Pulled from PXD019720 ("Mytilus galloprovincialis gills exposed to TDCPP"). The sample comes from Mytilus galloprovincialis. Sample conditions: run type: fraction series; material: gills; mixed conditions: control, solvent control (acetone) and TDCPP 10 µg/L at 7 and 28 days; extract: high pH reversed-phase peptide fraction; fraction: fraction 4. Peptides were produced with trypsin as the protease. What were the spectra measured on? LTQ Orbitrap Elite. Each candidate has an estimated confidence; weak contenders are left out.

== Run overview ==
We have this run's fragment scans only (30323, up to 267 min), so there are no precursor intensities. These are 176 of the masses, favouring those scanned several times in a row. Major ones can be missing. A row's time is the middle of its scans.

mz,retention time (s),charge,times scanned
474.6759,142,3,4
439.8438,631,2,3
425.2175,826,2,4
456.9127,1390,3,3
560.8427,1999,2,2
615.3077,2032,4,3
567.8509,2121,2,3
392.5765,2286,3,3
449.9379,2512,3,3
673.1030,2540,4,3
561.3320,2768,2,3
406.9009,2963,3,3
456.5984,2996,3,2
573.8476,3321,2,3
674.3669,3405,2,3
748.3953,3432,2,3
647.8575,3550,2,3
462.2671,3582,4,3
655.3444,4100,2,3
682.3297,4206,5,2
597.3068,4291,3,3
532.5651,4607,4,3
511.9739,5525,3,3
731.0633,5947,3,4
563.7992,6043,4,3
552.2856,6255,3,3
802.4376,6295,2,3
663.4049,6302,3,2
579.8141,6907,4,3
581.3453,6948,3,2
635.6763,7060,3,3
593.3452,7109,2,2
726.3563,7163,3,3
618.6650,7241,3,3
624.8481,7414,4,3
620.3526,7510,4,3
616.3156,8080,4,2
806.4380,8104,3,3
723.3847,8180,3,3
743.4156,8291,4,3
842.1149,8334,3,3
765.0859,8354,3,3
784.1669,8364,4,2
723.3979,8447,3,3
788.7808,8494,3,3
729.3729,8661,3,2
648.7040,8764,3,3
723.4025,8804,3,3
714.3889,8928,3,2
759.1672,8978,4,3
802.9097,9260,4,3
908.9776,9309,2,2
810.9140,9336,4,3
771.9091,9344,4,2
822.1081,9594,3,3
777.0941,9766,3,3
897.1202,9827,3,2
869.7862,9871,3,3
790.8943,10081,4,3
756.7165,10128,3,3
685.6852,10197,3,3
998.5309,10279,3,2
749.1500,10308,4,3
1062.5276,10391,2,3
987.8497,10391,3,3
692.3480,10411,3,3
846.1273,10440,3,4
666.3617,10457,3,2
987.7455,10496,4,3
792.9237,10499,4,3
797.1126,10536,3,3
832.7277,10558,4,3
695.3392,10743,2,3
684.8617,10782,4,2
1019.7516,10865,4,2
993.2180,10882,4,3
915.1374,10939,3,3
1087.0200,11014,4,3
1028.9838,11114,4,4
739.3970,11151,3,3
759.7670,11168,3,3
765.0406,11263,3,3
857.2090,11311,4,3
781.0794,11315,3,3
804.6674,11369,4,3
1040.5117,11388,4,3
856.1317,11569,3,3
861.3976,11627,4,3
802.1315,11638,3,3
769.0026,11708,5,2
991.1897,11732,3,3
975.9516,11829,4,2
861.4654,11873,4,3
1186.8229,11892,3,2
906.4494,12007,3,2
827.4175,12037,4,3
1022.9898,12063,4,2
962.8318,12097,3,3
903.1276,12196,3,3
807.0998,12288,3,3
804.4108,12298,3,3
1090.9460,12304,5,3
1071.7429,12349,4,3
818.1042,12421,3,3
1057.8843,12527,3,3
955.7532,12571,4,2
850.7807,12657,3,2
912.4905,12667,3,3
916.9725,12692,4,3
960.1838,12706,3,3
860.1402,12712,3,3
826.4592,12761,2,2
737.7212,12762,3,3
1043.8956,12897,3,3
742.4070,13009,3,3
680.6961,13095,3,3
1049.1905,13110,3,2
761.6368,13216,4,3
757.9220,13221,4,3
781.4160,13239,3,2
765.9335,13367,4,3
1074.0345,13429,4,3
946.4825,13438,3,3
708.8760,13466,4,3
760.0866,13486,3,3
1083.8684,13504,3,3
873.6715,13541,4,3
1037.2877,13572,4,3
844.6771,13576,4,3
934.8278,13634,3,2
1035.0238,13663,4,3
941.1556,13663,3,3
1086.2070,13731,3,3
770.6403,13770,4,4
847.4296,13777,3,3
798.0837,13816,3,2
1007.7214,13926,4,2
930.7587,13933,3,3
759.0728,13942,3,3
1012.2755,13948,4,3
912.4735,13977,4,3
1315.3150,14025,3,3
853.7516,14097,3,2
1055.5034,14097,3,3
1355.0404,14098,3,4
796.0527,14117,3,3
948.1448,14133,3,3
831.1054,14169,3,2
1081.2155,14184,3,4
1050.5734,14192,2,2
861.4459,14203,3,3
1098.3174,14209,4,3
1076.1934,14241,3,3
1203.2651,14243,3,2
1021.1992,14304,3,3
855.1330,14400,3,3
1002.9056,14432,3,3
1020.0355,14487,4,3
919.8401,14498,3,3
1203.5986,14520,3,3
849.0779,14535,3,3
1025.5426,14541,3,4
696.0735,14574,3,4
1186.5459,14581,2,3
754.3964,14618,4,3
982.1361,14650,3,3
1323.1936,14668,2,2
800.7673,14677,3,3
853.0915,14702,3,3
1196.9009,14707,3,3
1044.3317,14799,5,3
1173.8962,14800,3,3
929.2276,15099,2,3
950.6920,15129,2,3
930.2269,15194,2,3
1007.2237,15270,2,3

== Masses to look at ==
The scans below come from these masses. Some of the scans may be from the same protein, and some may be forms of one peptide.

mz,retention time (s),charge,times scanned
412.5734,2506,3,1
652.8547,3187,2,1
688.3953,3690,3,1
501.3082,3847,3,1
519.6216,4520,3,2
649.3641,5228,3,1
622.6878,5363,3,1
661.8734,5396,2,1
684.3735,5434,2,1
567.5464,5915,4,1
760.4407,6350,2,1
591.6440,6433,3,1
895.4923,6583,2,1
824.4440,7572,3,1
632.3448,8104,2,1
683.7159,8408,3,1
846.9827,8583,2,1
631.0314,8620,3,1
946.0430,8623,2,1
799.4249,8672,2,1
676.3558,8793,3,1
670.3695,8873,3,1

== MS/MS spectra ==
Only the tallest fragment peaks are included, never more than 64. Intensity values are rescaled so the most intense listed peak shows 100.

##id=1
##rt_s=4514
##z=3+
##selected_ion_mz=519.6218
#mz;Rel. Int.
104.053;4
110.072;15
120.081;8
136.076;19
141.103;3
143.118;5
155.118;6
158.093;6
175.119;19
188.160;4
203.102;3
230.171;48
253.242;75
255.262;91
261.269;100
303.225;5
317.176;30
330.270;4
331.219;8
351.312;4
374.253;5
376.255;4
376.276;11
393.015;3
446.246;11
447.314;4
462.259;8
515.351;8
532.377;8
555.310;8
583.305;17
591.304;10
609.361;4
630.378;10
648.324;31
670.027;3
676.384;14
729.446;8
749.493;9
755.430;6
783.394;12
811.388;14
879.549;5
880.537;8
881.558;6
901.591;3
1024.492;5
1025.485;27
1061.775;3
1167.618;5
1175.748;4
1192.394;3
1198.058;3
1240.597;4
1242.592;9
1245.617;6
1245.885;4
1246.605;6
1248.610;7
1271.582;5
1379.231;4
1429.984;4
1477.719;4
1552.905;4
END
Top hit: [+229.1629]-TMEGYVDK[+229.1629]R
Probability: 95%
Close rivals: n/a
Source protein: Dynein heavy chain, axonemal (MGAL_10B085544, A0A8B6FT09)
Marked peaks:
imm. M 104.053
imm. Y 136.076
y1-NH3 158.093
y1 175.119
whole tag 230.171
a1 303.225
b1 331.219
b2 462.259
y2-NH3 515.351
y2 532.377
b3 591.304
y3-NH3 630.378
b4 648.324
y4-NH3 729.446
a5 783.394
b5 811.388
b7 1025.485

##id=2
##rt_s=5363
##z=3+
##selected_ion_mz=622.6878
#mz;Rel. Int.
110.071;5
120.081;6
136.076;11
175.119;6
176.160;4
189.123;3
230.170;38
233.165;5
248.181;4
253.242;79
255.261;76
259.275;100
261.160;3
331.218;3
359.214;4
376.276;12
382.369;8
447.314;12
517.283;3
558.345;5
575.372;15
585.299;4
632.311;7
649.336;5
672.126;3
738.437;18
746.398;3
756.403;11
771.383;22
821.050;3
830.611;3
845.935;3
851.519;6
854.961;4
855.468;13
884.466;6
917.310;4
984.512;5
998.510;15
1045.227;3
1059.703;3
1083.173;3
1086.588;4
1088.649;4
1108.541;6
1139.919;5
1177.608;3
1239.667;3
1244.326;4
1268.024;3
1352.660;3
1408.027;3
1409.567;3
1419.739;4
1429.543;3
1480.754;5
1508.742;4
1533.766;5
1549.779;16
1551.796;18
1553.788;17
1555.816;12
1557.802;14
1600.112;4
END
Top hit: [+229.1629]-EASDRLNIYQAK[+229.1629]
Probability: 99%
Close rivals: n/a
Source protein: Dynein heavy chain, axonemal (MGAL_10B085544, A0A8B6FT09)
Marked peaks:
imm. Y 136.076
whole tag 230.170
a1 331.218
b1 359.214
y1 376.276
y2 447.314
b3 517.283
y3-NH3 558.345
y3 575.372
b4 632.311
y4 738.437
b5-NH3 771.383
y5 851.519
b6-NH3 884.466
b7-NH3 998.510
b10 1419.739

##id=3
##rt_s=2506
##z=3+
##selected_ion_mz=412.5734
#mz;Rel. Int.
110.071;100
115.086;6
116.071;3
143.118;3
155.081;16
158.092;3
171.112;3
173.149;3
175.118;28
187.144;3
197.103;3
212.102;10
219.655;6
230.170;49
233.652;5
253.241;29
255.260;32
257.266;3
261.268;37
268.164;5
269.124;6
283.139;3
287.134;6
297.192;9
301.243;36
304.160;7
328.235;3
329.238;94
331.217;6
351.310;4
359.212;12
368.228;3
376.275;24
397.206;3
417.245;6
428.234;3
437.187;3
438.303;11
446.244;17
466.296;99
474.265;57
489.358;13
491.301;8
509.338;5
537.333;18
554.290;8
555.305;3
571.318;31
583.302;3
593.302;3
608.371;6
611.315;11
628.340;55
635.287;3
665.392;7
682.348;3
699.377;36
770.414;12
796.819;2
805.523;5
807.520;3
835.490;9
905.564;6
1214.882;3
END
Top hit: [+229.1629]-VHAAGPGLER
Probability: 99%
Close rivals: n/a
Source protein: Calponin-homology (CH) domain-containing protein (MGAL_10B092334B, A0A8B6CDM1)
Marked peaks:
imm. H 110.071
int. GL-CO 143.118
int. GP 155.081
y1-NH3 158.092
int. GL 171.112
y1 175.118
int. GPG 212.102
whole tag 230.170
b2++ 233.652
int. PGL 268.164
int. AGPG 283.139
y2-NH3 287.134
a1 301.243
y2 304.160
b1 329.238
int. PGLE 397.206
y3 417.245
a2 438.303
b2 466.296
y4 474.265
a3 509.338
b3 537.333
y5-NH3 554.290
y5 571.318
b4 608.371
y6-NH3 611.315
y6 628.340
b5 665.392
y7-NH3 682.348
y7 699.377
y8 770.414

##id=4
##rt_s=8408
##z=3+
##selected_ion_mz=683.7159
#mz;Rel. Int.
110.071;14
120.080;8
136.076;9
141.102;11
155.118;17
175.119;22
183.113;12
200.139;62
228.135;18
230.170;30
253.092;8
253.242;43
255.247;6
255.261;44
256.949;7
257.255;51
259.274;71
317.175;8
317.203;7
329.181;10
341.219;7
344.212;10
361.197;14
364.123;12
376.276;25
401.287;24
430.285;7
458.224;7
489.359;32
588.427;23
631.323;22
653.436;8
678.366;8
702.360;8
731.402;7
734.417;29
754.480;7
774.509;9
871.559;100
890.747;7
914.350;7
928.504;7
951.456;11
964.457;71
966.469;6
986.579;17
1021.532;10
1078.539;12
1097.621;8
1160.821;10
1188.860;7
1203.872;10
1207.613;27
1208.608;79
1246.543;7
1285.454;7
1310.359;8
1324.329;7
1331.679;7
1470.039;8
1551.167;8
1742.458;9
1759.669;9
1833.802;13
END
Top hit: NITEGGLIQHDPWVLK[+229.1629]
Probability: 99%
Close rivals: n/a
Source protein: Dynein heavy chain, axonemal (MGAL_10B085544, A0A8B6FT09)
Marked peaks:
imm. H 110.071
a2 200.139
b2 228.135
whole tag 230.170
b3 329.181
int. GGLI 341.219
y1 376.276
b4 458.224
y2 489.359
y3 588.427
y4 774.509
y5 871.559
y6 986.579

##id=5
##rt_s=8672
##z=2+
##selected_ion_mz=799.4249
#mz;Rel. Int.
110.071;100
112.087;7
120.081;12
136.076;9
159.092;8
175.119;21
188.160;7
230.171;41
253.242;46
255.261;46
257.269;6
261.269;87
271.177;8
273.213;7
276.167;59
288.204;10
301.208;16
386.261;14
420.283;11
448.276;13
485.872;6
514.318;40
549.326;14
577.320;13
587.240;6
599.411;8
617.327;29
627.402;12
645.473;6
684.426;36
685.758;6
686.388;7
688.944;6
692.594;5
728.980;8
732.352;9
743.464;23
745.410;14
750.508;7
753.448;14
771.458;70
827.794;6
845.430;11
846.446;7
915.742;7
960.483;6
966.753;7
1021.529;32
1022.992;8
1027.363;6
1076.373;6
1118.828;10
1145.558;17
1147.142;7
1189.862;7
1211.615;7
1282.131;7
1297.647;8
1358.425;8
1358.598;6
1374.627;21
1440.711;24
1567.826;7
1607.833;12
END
Top hit: [+229.1629]-AFEPATFTIDTR
Probability: 99%
Close rivals: n/a
Source protein: Calponin-homology (CH) domain-containing protein (MGAL_10B092334B, A0A8B6CDM1)
Marked peaks:
imm. R-NH3 112.087
imm. F 120.081
y1 175.119
whole tag 230.171
a1 273.213
y2 276.167
b1 301.208
a2 420.283
b2 448.276
a3 549.326
b3 577.320
b5 745.410
b6 846.446
y9 1021.529
y11 1297.647

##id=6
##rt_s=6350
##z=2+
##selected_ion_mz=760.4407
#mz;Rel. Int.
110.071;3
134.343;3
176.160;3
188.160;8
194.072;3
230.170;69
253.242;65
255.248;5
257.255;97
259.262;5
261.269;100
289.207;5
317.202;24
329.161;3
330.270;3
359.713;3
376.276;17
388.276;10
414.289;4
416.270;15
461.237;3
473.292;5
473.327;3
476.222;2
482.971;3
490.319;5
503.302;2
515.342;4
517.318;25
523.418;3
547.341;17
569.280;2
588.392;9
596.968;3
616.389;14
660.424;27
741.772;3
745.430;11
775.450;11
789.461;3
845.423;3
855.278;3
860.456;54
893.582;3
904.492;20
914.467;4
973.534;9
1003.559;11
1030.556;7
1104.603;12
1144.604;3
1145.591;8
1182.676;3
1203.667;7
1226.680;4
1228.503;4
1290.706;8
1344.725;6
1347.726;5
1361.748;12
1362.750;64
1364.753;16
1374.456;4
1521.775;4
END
Top hit: [+229.1629]-SVTVEDLGNK[+229.1629]
Probability: 99%
Close rivals: n/a
Source protein: OTU domain-containing protein (MGAL_10B074117, A0A8B6BU82)
Marked peaks:
whole tag 230.170
a1 289.207
b1 317.202
y1 376.276
a2 388.276
b2 416.270
y2-NH3 473.292
y2 490.319
b3 517.318
y3 547.341
a4 588.392
b4 616.389
y4 660.424
b5 745.430
y5 775.450
b6 860.456
y6 904.492
b7 973.534
y7 1003.559
b8 1030.556
y8 1104.603
b9 1144.604
y9 1203.667

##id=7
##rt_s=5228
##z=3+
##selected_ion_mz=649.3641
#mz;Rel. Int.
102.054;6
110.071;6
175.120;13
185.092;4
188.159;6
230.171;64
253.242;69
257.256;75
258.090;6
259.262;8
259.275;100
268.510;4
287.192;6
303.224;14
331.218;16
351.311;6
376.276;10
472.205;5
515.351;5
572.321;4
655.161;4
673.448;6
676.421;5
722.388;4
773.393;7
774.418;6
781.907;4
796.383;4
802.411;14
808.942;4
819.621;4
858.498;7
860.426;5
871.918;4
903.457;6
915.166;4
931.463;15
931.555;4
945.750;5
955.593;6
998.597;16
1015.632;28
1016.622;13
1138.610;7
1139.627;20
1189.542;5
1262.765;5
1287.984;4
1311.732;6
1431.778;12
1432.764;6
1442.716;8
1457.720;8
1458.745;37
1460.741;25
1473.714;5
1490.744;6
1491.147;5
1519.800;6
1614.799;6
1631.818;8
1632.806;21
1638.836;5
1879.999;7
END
Top hit: [+229.1629]-TPSGTEEPC[+57.0215]LLK[+229.1629]R
Probability: 98%
Close rivals: n/a
Source protein: Calponin-homology (CH) domain-containing protein (MGAL_10B092334B, A0A8B6CDM1)
Marked peaks:
imm. E 102.054
y1 175.120
whole tag 230.171
a1 303.224
b1 331.218
y2-NH3 515.351
b4 572.321
a6 774.418
b6 802.411
a7 903.457
b7 931.463
y6-NH3 998.597
y6 1015.632
y10 1431.778

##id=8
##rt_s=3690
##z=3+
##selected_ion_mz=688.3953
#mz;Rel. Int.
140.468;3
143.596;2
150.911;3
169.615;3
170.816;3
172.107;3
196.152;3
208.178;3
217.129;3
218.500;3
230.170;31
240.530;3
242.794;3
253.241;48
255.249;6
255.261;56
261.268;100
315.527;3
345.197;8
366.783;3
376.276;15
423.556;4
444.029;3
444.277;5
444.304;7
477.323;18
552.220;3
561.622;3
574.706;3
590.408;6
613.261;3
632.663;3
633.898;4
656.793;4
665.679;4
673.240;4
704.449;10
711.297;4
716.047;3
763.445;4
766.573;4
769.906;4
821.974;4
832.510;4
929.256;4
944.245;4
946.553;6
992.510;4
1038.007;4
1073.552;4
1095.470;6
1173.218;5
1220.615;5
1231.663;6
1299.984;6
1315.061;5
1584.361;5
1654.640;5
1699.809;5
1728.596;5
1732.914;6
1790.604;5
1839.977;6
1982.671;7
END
Top hit: [+229.1629]-DK[+229.1629]TNEANQNITK[+229.1629]
Probability: 90%
Close rivals: n/a
Source protein: Uncharacterized protein (MGAL_10B092227A, A0A8B6E549)
Marked peaks:
whole tag 230.170
b1 345.197
y1 376.276
y2 477.323
y3 590.408
y4 704.449
y5 832.510
y6 946.553
b7 1231.663

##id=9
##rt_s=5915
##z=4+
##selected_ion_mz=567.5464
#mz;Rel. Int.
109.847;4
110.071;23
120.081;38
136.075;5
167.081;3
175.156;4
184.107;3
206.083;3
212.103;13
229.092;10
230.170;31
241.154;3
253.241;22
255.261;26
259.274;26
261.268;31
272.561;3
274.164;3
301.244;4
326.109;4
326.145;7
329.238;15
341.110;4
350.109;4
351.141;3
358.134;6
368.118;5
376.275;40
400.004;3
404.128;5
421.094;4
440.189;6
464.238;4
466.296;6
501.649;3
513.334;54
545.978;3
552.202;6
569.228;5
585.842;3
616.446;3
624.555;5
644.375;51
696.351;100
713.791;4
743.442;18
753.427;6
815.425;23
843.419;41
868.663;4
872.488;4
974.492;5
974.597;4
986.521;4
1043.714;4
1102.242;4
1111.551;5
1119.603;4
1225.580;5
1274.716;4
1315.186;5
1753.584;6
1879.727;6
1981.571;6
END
Top hit: [+229.1629]-VHDDFIPNNNEVMHK[+229.1629]
Probability: 99%
Close rivals: n/a
Source protein: Uncharacterized protein (MGAL_10B008064, A0A8B6E8Z8)
Marked peaks:
imm. H 110.071
imm. F 120.081
int. PN-CO 184.107
int. PN 212.103
int. NN 229.092
whole tag 230.170
a1 301.244
int. PNN 326.145
b1 329.238
int. NNE 358.134
int. HDD 368.118
y1 376.275
int. PNNN 440.189
b2 466.296
y2 513.334
int. PNNNE 569.228
y3 644.375
b4 696.351
y4 743.442
a5 815.425
b5 843.419
y5 872.488
y6 986.521

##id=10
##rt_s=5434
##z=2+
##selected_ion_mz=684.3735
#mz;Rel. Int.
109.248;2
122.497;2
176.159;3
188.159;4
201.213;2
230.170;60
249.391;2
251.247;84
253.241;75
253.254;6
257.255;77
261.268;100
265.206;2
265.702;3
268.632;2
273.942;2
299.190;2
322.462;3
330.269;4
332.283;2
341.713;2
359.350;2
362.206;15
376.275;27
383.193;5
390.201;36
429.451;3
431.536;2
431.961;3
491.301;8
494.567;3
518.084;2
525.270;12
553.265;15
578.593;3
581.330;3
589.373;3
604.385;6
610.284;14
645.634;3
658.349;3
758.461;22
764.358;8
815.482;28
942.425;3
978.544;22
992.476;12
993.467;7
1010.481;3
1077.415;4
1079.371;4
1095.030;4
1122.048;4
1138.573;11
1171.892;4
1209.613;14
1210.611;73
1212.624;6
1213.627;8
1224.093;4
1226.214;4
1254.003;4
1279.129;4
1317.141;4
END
Top hit: [+229.1629]-C[+57.0215]YGPGLDK[+229.1629]
Probability: 99%
Close rivals: n/a
Source protein: Calponin-homology (CH) domain-containing protein (MGAL_10B092334B, A0A8B6CDM1)
Marked peaks:
whole tag 230.170
a1 362.206
y1 376.275
int. PGLD 383.193
b1 390.201
y2 491.301
a2 525.270
b2 553.265
y3 604.385
b3 610.284
y5 758.461
b5 764.358
y6 815.482
y7 978.544
b7 992.476

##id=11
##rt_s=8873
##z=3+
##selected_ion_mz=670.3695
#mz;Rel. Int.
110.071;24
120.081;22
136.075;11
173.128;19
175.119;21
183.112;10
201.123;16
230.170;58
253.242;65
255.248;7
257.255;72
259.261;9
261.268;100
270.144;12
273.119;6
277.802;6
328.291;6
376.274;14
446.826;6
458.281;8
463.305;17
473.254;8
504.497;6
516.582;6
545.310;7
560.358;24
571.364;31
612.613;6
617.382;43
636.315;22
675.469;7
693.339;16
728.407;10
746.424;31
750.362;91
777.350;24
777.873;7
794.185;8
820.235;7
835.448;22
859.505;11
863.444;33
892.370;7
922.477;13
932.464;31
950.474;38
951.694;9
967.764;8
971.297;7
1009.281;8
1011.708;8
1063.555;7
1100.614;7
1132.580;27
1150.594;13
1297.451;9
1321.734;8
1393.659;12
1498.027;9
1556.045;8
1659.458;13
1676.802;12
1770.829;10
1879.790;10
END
Top hit: [+229.1629]-DAGYGGLSLSIEGPSK[+229.1629]
Probability: 99%
Close rivals: n/a
Source protein: Calponin-homology (CH) domain-containing protein (MGAL_10B092334B, A0A8B6CDM1)
Marked peaks:
imm. Y 136.075
whole tag 230.170
y1 376.274
y2 463.305
b3 473.254
y3 560.358
y4 617.382
b4 636.315
b5 693.339
y5-H2O 728.407
y5 746.424
b6 750.362
a7 835.448
y6 859.505
b7 863.444
a8 922.477
b8-H2O 932.464
b8 950.474
b9 1063.555
b10-H2O 1132.580
b10 1150.594

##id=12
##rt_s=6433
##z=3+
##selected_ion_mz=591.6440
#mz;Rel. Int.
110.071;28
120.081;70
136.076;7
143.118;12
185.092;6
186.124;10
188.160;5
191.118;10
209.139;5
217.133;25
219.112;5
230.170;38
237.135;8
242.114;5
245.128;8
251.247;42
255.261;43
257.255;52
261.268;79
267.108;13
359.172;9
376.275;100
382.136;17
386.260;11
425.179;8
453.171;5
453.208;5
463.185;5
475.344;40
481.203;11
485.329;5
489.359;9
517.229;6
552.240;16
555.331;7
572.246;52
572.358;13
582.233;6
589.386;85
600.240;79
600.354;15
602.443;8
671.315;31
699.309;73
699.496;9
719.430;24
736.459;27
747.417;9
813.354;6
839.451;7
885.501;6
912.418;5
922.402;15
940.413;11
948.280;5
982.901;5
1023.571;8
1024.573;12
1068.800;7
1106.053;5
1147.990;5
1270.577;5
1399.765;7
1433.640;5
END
Top hit: FADEHVPGSPFNVK[+229.1629]
Probability: 99%
Close rivals: n/a
Source protein: Calponin-homology (CH) domain-containing protein (MGAL_10B092334B, A0A8B6CDM1)
Marked peaks:
imm. H 110.071
imm. F 120.081
int. SP 185.092
a2 191.118
int. HV-CO 209.139
int. PF-CO 217.133
b2 219.112
whole tag 230.170
int. HV 237.135
int. PGS 242.114
int. PF 245.128
int. EH 267.108
int. PFN 359.172
y1 376.275
int. DEH 382.136
int. ADEH 453.171
b4 463.185
y2 475.344
int. DEHV 481.203
a5 572.246
y3-NH3 572.358
b5-H2O 582.233
y3 589.386
b5 600.240
a6 671.315
b6 699.309
y4-NH3 719.430
y4 736.459
a9 912.418
b9-H2O 922.402
b9 940.413

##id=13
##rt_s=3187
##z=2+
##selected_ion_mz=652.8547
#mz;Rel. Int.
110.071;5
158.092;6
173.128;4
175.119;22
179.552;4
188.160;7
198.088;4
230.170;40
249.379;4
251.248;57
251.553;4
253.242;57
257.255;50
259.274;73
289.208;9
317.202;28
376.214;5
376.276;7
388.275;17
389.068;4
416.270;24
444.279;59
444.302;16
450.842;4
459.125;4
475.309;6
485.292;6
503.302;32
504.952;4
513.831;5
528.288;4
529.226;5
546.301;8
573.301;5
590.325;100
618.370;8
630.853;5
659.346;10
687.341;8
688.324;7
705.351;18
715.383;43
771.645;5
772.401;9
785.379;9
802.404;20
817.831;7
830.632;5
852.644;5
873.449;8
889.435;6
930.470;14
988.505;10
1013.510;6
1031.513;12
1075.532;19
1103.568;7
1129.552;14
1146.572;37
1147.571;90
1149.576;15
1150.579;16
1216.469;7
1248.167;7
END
Top hit: [+229.1629]-SVSPN[+0.9840]GTGTVR
Probability: 99%
Close rivals: n/a
Source protein: Calponin-homology (CH) domain-containing protein (MGAL_10B092334B, A0A8B6CDM1)
Marked peaks:
y1-NH3 158.092
y1 175.119
whole tag 230.170
a1 289.208
b1 317.202
a2 388.275
b2 416.270
a3 475.309
b3-H2O 485.292
b3 503.302
int. PN[+0.9840]GTGT 529.226
y6-NH3 573.301
y6 590.325
y7-H2O 687.341
y7-NH3 688.324
y7 705.351
b5 715.383
b6 772.401
y8-NH3 785.379
y8 802.404
b7 873.449
y9 889.435
b8 930.470
y10 988.505
b9-H2O 1013.510
b9 1031.513

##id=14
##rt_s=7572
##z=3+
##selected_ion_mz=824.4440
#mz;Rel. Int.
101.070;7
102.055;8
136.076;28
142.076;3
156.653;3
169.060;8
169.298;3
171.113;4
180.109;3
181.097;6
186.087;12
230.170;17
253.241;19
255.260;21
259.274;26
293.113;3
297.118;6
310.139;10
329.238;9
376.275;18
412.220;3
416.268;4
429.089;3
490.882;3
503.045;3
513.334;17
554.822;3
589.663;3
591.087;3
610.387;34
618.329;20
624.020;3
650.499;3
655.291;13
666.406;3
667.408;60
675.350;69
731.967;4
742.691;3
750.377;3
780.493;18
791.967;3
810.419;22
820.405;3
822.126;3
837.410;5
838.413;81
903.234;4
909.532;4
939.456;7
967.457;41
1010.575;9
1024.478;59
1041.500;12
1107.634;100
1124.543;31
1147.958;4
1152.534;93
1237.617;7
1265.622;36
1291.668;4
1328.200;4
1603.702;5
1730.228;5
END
Top hit: [+229.1629]-VSSDGYEGQLVPTEIGPHK[+229.1629]
Probability: 99%
Close rivals: n/a
Source protein: Calponin-homology (CH) domain-containing protein (MGAL_10B092334B, A0A8B6CDM1)
Marked peaks:
imm. Q 101.070
imm. E 102.055
imm. Y 136.076
int. IG 171.113
int. GQ 186.087
whole tag 230.170
int. YE 293.113
b1 329.238
y1 376.275
b2 416.268
y2 513.334
y3 610.387
b4 618.329
y4 667.408
b5 675.350
y5 780.493
a6 810.419
b6-H2O 820.405
b6 838.413
y6 909.532
a7 939.456
b7 967.457
y7 1010.575
b8 1024.478
y8 1107.634
a9 1124.543
b9 1152.534
a10 1237.617
b10 1265.622

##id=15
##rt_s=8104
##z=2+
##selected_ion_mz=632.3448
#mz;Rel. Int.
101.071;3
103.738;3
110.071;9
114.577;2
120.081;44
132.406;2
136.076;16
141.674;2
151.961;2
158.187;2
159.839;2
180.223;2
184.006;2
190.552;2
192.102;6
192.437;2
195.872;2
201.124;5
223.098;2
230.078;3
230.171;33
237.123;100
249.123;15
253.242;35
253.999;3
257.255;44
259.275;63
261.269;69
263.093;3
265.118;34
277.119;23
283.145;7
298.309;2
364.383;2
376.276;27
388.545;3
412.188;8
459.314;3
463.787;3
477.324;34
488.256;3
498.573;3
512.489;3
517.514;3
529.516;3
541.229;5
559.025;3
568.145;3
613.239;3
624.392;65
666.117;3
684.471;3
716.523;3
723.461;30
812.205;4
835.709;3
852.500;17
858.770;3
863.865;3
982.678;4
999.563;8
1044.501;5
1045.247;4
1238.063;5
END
Top hit: TYFEVFTK[+229.1629]
Probability: 99%
Close rivals: n/a
Source protein: Calponin-homology (CH) domain-containing protein (MGAL_10B092334B, A0A8B6CDM1)
Marked peaks:
imm. F 120.081
imm. Y 136.076
whole tag 230.171
a2 237.123
int. FT 249.123
b2 265.118
int. FE 277.119
y1 376.276
b3 412.188
y2-H2O 459.314
y2 477.324
b4 541.229
y3 624.392
y4 723.461
y5 852.500
y6 999.563

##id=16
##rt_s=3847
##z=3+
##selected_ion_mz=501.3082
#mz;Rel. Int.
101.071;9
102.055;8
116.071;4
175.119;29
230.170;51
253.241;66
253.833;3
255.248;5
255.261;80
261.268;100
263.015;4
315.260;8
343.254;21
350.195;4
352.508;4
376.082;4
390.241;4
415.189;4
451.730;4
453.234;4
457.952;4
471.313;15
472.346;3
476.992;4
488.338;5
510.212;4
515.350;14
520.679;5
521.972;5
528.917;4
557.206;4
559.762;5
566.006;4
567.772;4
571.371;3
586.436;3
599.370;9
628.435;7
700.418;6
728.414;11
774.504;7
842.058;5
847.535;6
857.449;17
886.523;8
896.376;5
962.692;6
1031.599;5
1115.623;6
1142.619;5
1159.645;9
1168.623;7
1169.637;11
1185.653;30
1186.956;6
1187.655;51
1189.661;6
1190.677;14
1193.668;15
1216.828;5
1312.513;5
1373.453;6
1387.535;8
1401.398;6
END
Top hit: [+229.1629]-IQQEELK[+229.1629]R
Probability: 99%
Close rivals: n/a
Source protein: RNA-binding protein Nova (MGAL_10B056144, A0A8B6DHI6)
Marked peaks:
imm. Q 101.071
imm. E 102.055
y1 175.119
whole tag 230.170
a1 315.260
b1 343.254
b2 471.313
y2-NH3 515.350
a3 571.371
b3 599.370
y3-NH3 628.435
a4 700.418
b4 728.414
y4 774.504
b5 857.449
y5-NH3 886.523
y6 1031.599
y7-NH3 1142.619
y7 1159.645

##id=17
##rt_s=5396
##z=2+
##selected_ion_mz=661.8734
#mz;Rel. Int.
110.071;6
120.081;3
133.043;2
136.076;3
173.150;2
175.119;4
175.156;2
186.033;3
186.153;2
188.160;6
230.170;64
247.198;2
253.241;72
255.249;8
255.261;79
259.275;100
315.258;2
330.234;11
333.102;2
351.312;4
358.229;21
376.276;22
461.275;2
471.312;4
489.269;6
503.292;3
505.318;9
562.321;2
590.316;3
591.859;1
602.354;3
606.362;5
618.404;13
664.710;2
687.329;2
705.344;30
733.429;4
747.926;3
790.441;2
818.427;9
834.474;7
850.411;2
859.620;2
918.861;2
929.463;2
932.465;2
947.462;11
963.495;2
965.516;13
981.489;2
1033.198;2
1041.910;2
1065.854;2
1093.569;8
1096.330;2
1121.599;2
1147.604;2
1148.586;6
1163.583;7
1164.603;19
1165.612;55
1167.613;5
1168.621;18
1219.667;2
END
Top hit: [+229.1629]-QMTDLEK[+229.1629]
Probability: 99%
Close rivals: n/a
Source protein: Dynein heavy chain, axonemal (MGAL_10B085544, A0A8B6FT09)
Marked peaks:
whole tag 230.170
a1 330.234
b1 358.229
y1 376.276
a2 461.275
b2 489.269
y2 505.318
a3 562.321
b3 590.316
y3 618.404
b4-H2O 687.329
b4 705.344
y4 733.429
b5 818.427
y5 834.474
b6-H2O 929.463
b6 947.462
y6 965.516

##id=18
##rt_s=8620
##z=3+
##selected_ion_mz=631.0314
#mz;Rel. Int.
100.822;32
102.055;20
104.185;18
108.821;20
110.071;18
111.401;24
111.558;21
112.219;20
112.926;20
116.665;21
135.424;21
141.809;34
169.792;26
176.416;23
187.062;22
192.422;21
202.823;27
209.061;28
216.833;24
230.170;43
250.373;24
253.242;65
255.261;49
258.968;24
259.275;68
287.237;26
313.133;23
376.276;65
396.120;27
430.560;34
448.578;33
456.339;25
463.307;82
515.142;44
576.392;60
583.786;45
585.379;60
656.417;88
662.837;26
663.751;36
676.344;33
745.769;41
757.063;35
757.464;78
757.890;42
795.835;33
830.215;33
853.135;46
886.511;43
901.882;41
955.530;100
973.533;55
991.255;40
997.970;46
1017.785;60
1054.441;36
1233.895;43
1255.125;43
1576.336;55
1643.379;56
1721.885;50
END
Top hit: [+229.1629]-LIEATESVNELSK[+229.1629]
Probability: 99%
Close rivals: n/a
Source protein: Dynein heavy chain, axonemal (MGAL_10B085544, A0A8B6FT09)
Marked peaks:
imm. E 102.055
whole tag 230.170
y1 376.276
b2 456.339
y2 463.307
y3 576.392
b3 585.379
b4 656.417
b5 757.464
b6 886.511
b7-H2O 955.530
b7 973.533

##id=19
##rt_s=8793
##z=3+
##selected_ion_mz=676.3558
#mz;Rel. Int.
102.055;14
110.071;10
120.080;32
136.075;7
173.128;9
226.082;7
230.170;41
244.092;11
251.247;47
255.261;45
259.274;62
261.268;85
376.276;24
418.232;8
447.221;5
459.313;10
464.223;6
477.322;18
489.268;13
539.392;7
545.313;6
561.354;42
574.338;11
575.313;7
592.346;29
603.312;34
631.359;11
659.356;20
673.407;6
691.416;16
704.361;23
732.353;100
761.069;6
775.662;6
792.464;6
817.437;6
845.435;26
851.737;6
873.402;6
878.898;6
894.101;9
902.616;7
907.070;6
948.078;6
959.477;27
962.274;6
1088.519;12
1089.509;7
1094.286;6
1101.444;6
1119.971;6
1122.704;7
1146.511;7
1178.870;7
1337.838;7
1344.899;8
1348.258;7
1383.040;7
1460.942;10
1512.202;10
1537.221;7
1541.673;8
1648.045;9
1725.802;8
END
Top hit: [+229.1629]-GMANELNEFTVDTK[+229.1629]
Probability: 99%
Close rivals: n/a
Source protein: Calponin-homology (CH) domain-containing protein (MGAL_10B092334B, A0A8B6CDM1)
Marked peaks:
imm. E 102.055
imm. F 120.080
whole tag 230.170
y1 376.276
b2 418.232
y2-H2O 459.313
y2 477.322
b3 489.268
y3-H2O 574.338
a4 575.313
y3 592.346
b4 603.312
y4-H2O 673.407
y4 691.416
y10-NH3++ 704.361
b5 732.353
y5 792.464
a6 817.437
b6 845.435
b7 959.477
b8 1088.519

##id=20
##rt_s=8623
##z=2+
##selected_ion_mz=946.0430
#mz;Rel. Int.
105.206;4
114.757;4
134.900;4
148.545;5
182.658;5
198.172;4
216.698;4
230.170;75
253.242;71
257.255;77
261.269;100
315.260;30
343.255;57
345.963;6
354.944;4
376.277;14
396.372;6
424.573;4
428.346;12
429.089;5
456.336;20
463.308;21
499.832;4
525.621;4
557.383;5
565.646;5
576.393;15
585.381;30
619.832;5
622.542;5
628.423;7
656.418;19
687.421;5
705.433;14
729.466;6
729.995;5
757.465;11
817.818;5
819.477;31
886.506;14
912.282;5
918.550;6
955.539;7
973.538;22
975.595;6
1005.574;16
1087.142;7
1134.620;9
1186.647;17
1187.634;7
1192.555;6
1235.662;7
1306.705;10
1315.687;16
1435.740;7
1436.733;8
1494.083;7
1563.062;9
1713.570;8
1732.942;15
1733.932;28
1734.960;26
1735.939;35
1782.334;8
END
The same neutral mass as scan 18, in a different charge state and at about the same time. Recurring here: that scan's b3, b4, b5, b6, b7, y1, y2 and y3.
Top hit: [+229.1629]-LIEATESVNELSK[+229.1629]
Probability: 99%
Close rivals: n/a
Source protein: Dynein heavy chain, axonemal (MGAL_10B085544, A0A8B6FT09)
Marked peaks:
whole tag 230.170
a1 315.260
b1 343.255
y1 376.277
a2 428.346
b2 456.336
y2 463.308
a3 557.383
y3 576.393
b3 585.381
a4 628.423
b4 656.418
y4-H2O 687.421
y4 705.433
a5 729.466
b5 757.465
y5 819.477
b6 886.506
y6 918.550
b7-H2O 955.539
b7 973.538
y7 1005.574
y8 1134.620
b9 1186.647
y9 1235.662
y10 1306.705
b10 1315.687
y11 1435.740
y11 iso1 1436.733

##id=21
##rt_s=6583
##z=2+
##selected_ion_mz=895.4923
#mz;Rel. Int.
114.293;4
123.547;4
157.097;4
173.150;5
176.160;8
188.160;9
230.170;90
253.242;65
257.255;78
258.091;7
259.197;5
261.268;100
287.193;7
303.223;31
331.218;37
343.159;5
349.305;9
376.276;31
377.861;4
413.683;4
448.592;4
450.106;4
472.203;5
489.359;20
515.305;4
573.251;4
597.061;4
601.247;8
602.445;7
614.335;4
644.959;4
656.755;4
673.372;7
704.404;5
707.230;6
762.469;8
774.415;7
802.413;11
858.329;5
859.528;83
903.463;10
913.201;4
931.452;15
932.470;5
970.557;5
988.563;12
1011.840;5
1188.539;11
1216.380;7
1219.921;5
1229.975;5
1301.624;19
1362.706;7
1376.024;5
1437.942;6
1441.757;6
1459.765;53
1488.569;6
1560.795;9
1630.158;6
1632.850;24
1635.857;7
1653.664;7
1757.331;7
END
Against scan 7, the neutral mass is about 156.10 Da lighter. The peaks in common include that scan's b1, b6 and b7. Moved by the same mass: that scan's y6 to 859.528 (y5 here).
Top hit: [+229.1629]-TPSGTEEPC[+57.0215]LLK[+229.1629]
Probability: 99%
Close rivals: n/a
Source protein: Calponin-homology (CH) domain-containing protein (MGAL_10B092334B, A0A8B6CDM1)
Marked peaks:
whole tag 230.170
a1 303.223
b1 331.218
int. PSGT 343.159
y1 376.276
int. PSGTE 472.203
y2 489.359
b3 515.305
int. PSGTEE 601.247
y3 602.445
b5 673.372
y4 762.469
a6 774.415
b6 802.413
y5 859.528
a7 903.463
b7 931.452
y6-H2O 970.557
y6 988.563
b9 1188.539
b10 1301.624
y10 1362.706
y11-H2O 1441.757
y11 1459.765

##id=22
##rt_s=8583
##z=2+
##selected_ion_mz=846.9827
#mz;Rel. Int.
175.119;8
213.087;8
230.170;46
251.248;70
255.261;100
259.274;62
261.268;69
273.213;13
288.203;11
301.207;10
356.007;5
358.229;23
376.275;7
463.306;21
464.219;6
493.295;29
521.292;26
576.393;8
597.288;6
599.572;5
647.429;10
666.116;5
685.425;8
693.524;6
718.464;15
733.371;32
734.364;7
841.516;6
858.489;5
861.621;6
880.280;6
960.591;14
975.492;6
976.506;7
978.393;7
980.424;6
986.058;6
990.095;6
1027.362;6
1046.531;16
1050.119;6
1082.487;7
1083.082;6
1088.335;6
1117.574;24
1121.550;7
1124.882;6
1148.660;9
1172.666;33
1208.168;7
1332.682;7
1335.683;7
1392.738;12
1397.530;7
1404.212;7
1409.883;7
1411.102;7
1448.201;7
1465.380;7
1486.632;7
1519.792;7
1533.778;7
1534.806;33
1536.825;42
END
Top hit: [+229.1629]-AGYPDIEAAISK[+229.1629]
Probability: 99%
Close rivals: n/a
Source protein: Dynein heavy chain, axonemal (MGAL_10B085544, A0A8B6FT09)
Marked peaks:
whole tag 230.170
a1 273.213
b1 301.207
b2 358.229
y1 376.275
y2 463.306
a3 493.295
b3 521.292
y3 576.393
int. PDIEAA 597.288
y4 647.429
y5 718.464
b5 733.371
y7 960.591
b7 975.492
b8 1046.531
b9 1117.574
y9 1172.666
y11 1392.738

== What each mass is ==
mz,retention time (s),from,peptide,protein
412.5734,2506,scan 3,[+229.1629]-VHAAGPGLER,Calponin-homology (CH) domain-containing protein (A0A8B6CDM1)
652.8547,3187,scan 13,[+229.1629]-SVSPN[+0.9840]GTGTVR,Calponin-homology (CH) domain-containing protein (A0A8B6CDM1)
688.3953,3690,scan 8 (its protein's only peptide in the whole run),[+229.1629]-DK[+229.1629]TNEANQNITK[+229.1629],Uncharacterized protein (A0A8B6E549) (rests on one peptide)
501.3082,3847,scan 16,[+229.1629]-IQQEELK[+229.1629]R,RNA-binding protein Nova (A0A8B6DHI6)
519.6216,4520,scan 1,[+229.1629]-TMEGYVDK[+229.1629]R,"Dynein heavy chain, axonemal (A0A8B6FT09)"
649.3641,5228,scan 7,[+229.1629]-TPSGTEEPC[+57.0215]LLK[+229.1629]R,Calponin-homology (CH) domain-containing protein (A0A8B6CDM1)
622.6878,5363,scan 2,[+229.1629]-EASDRLNIYQAK[+229.1629],"Dynein heavy chain, axonemal (A0A8B6FT09)"
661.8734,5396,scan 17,[+229.1629]-QMTDLEK[+229.1629],"Dynein heavy chain, axonemal (A0A8B6FT09)"
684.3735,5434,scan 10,[+229.1629]-C[+57.0215]YGPGLDK[+229.1629],Calponin-homology (CH) domain-containing protein (A0A8B6CDM1)
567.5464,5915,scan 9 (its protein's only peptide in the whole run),[+229.1629]-VHDDFIPNNNEVMHK[+229.1629],Uncharacterized protein (A0A8B6E8Z8) (rests on one peptide)
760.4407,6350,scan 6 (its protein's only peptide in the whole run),[+229.1629]-SVTVEDLGNK[+229.1629],OTU domain-containing protein (A0A8B6BU82) (rests on one peptide)
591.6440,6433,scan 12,FADEHVPGSPFNVK[+229.1629],Calponin-homology (CH) domain-containing protein (A0A8B6CDM1)
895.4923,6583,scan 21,[+229.1629]-TPSGTEEPC[+57.0215]LLK[+229.1629],Calponin-homology (CH) domain-containing protein (A0A8B6CDM1)
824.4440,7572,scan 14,[+229.1629]-VSSDGYEGQLVPTEIGPHK[+229.1629],Calponin-homology (CH) domain-containing protein (A0A8B6CDM1)
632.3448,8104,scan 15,TYFEVFTK[+229.1629],Calponin-homology (CH) domain-containing protein (A0A8B6CDM1)
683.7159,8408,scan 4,NITEGGLIQHDPWVLK[+229.1629],"Dynein heavy chain, axonemal (A0A8B6FT09)"
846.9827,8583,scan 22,[+229.1629]-AGYPDIEAAISK[+229.1629],"Dynein heavy chain, axonemal (A0A8B6FT09)"
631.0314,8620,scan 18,[+229.1629]-LIEATESVNELSK[+229.1629],"Dynein heavy chain, axonemal (A0A8B6FT09)"
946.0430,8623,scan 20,[+229.1629]-LIEATESVNELSK[+229.1629],"Dynein heavy chain, axonemal (A0A8B6FT09)"
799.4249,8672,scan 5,[+229.1629]-AFEPATFTIDTR,Calponin-homology (CH) domain-containing protein (A0A8B6CDM1)
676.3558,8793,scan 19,[+229.1629]-GMANELNEFTVDTK[+229.1629],Calponin-homology (CH) domain-containing protein (A0A8B6CDM1)
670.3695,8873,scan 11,[+229.1629]-DAGYGGLSLSIEGPSK[+229.1629],Calponin-homology (CH) domain-containing protein (A0A8B6CDM1)

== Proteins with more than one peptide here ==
- Scans 1, 2, 4, 17, 18, 20 and 22: 6 peptides of Dynein heavy chain, axonemal (MGAL_10B085544, A0A8B6FT09). These scans cover residues 868-874, 1370-1381, 2230-2257, 2641-2649 and 3219-3231 of its 4635 residues.
- Scans 3, 5, 7, 10, 11, 12, 13, 14, 15, 19 and 21: 11 peptides of Calponin-homology (CH) domain-containing protein (MGAL_10B092334B, A0A8B6CDM1). These scans cover residues 252-259, 867-885, 1304-1315, 1415-1425, 1584-1591, 2100-2112, 2171-2200, 2231-2244 and 2326-2335 of its 2730 residues.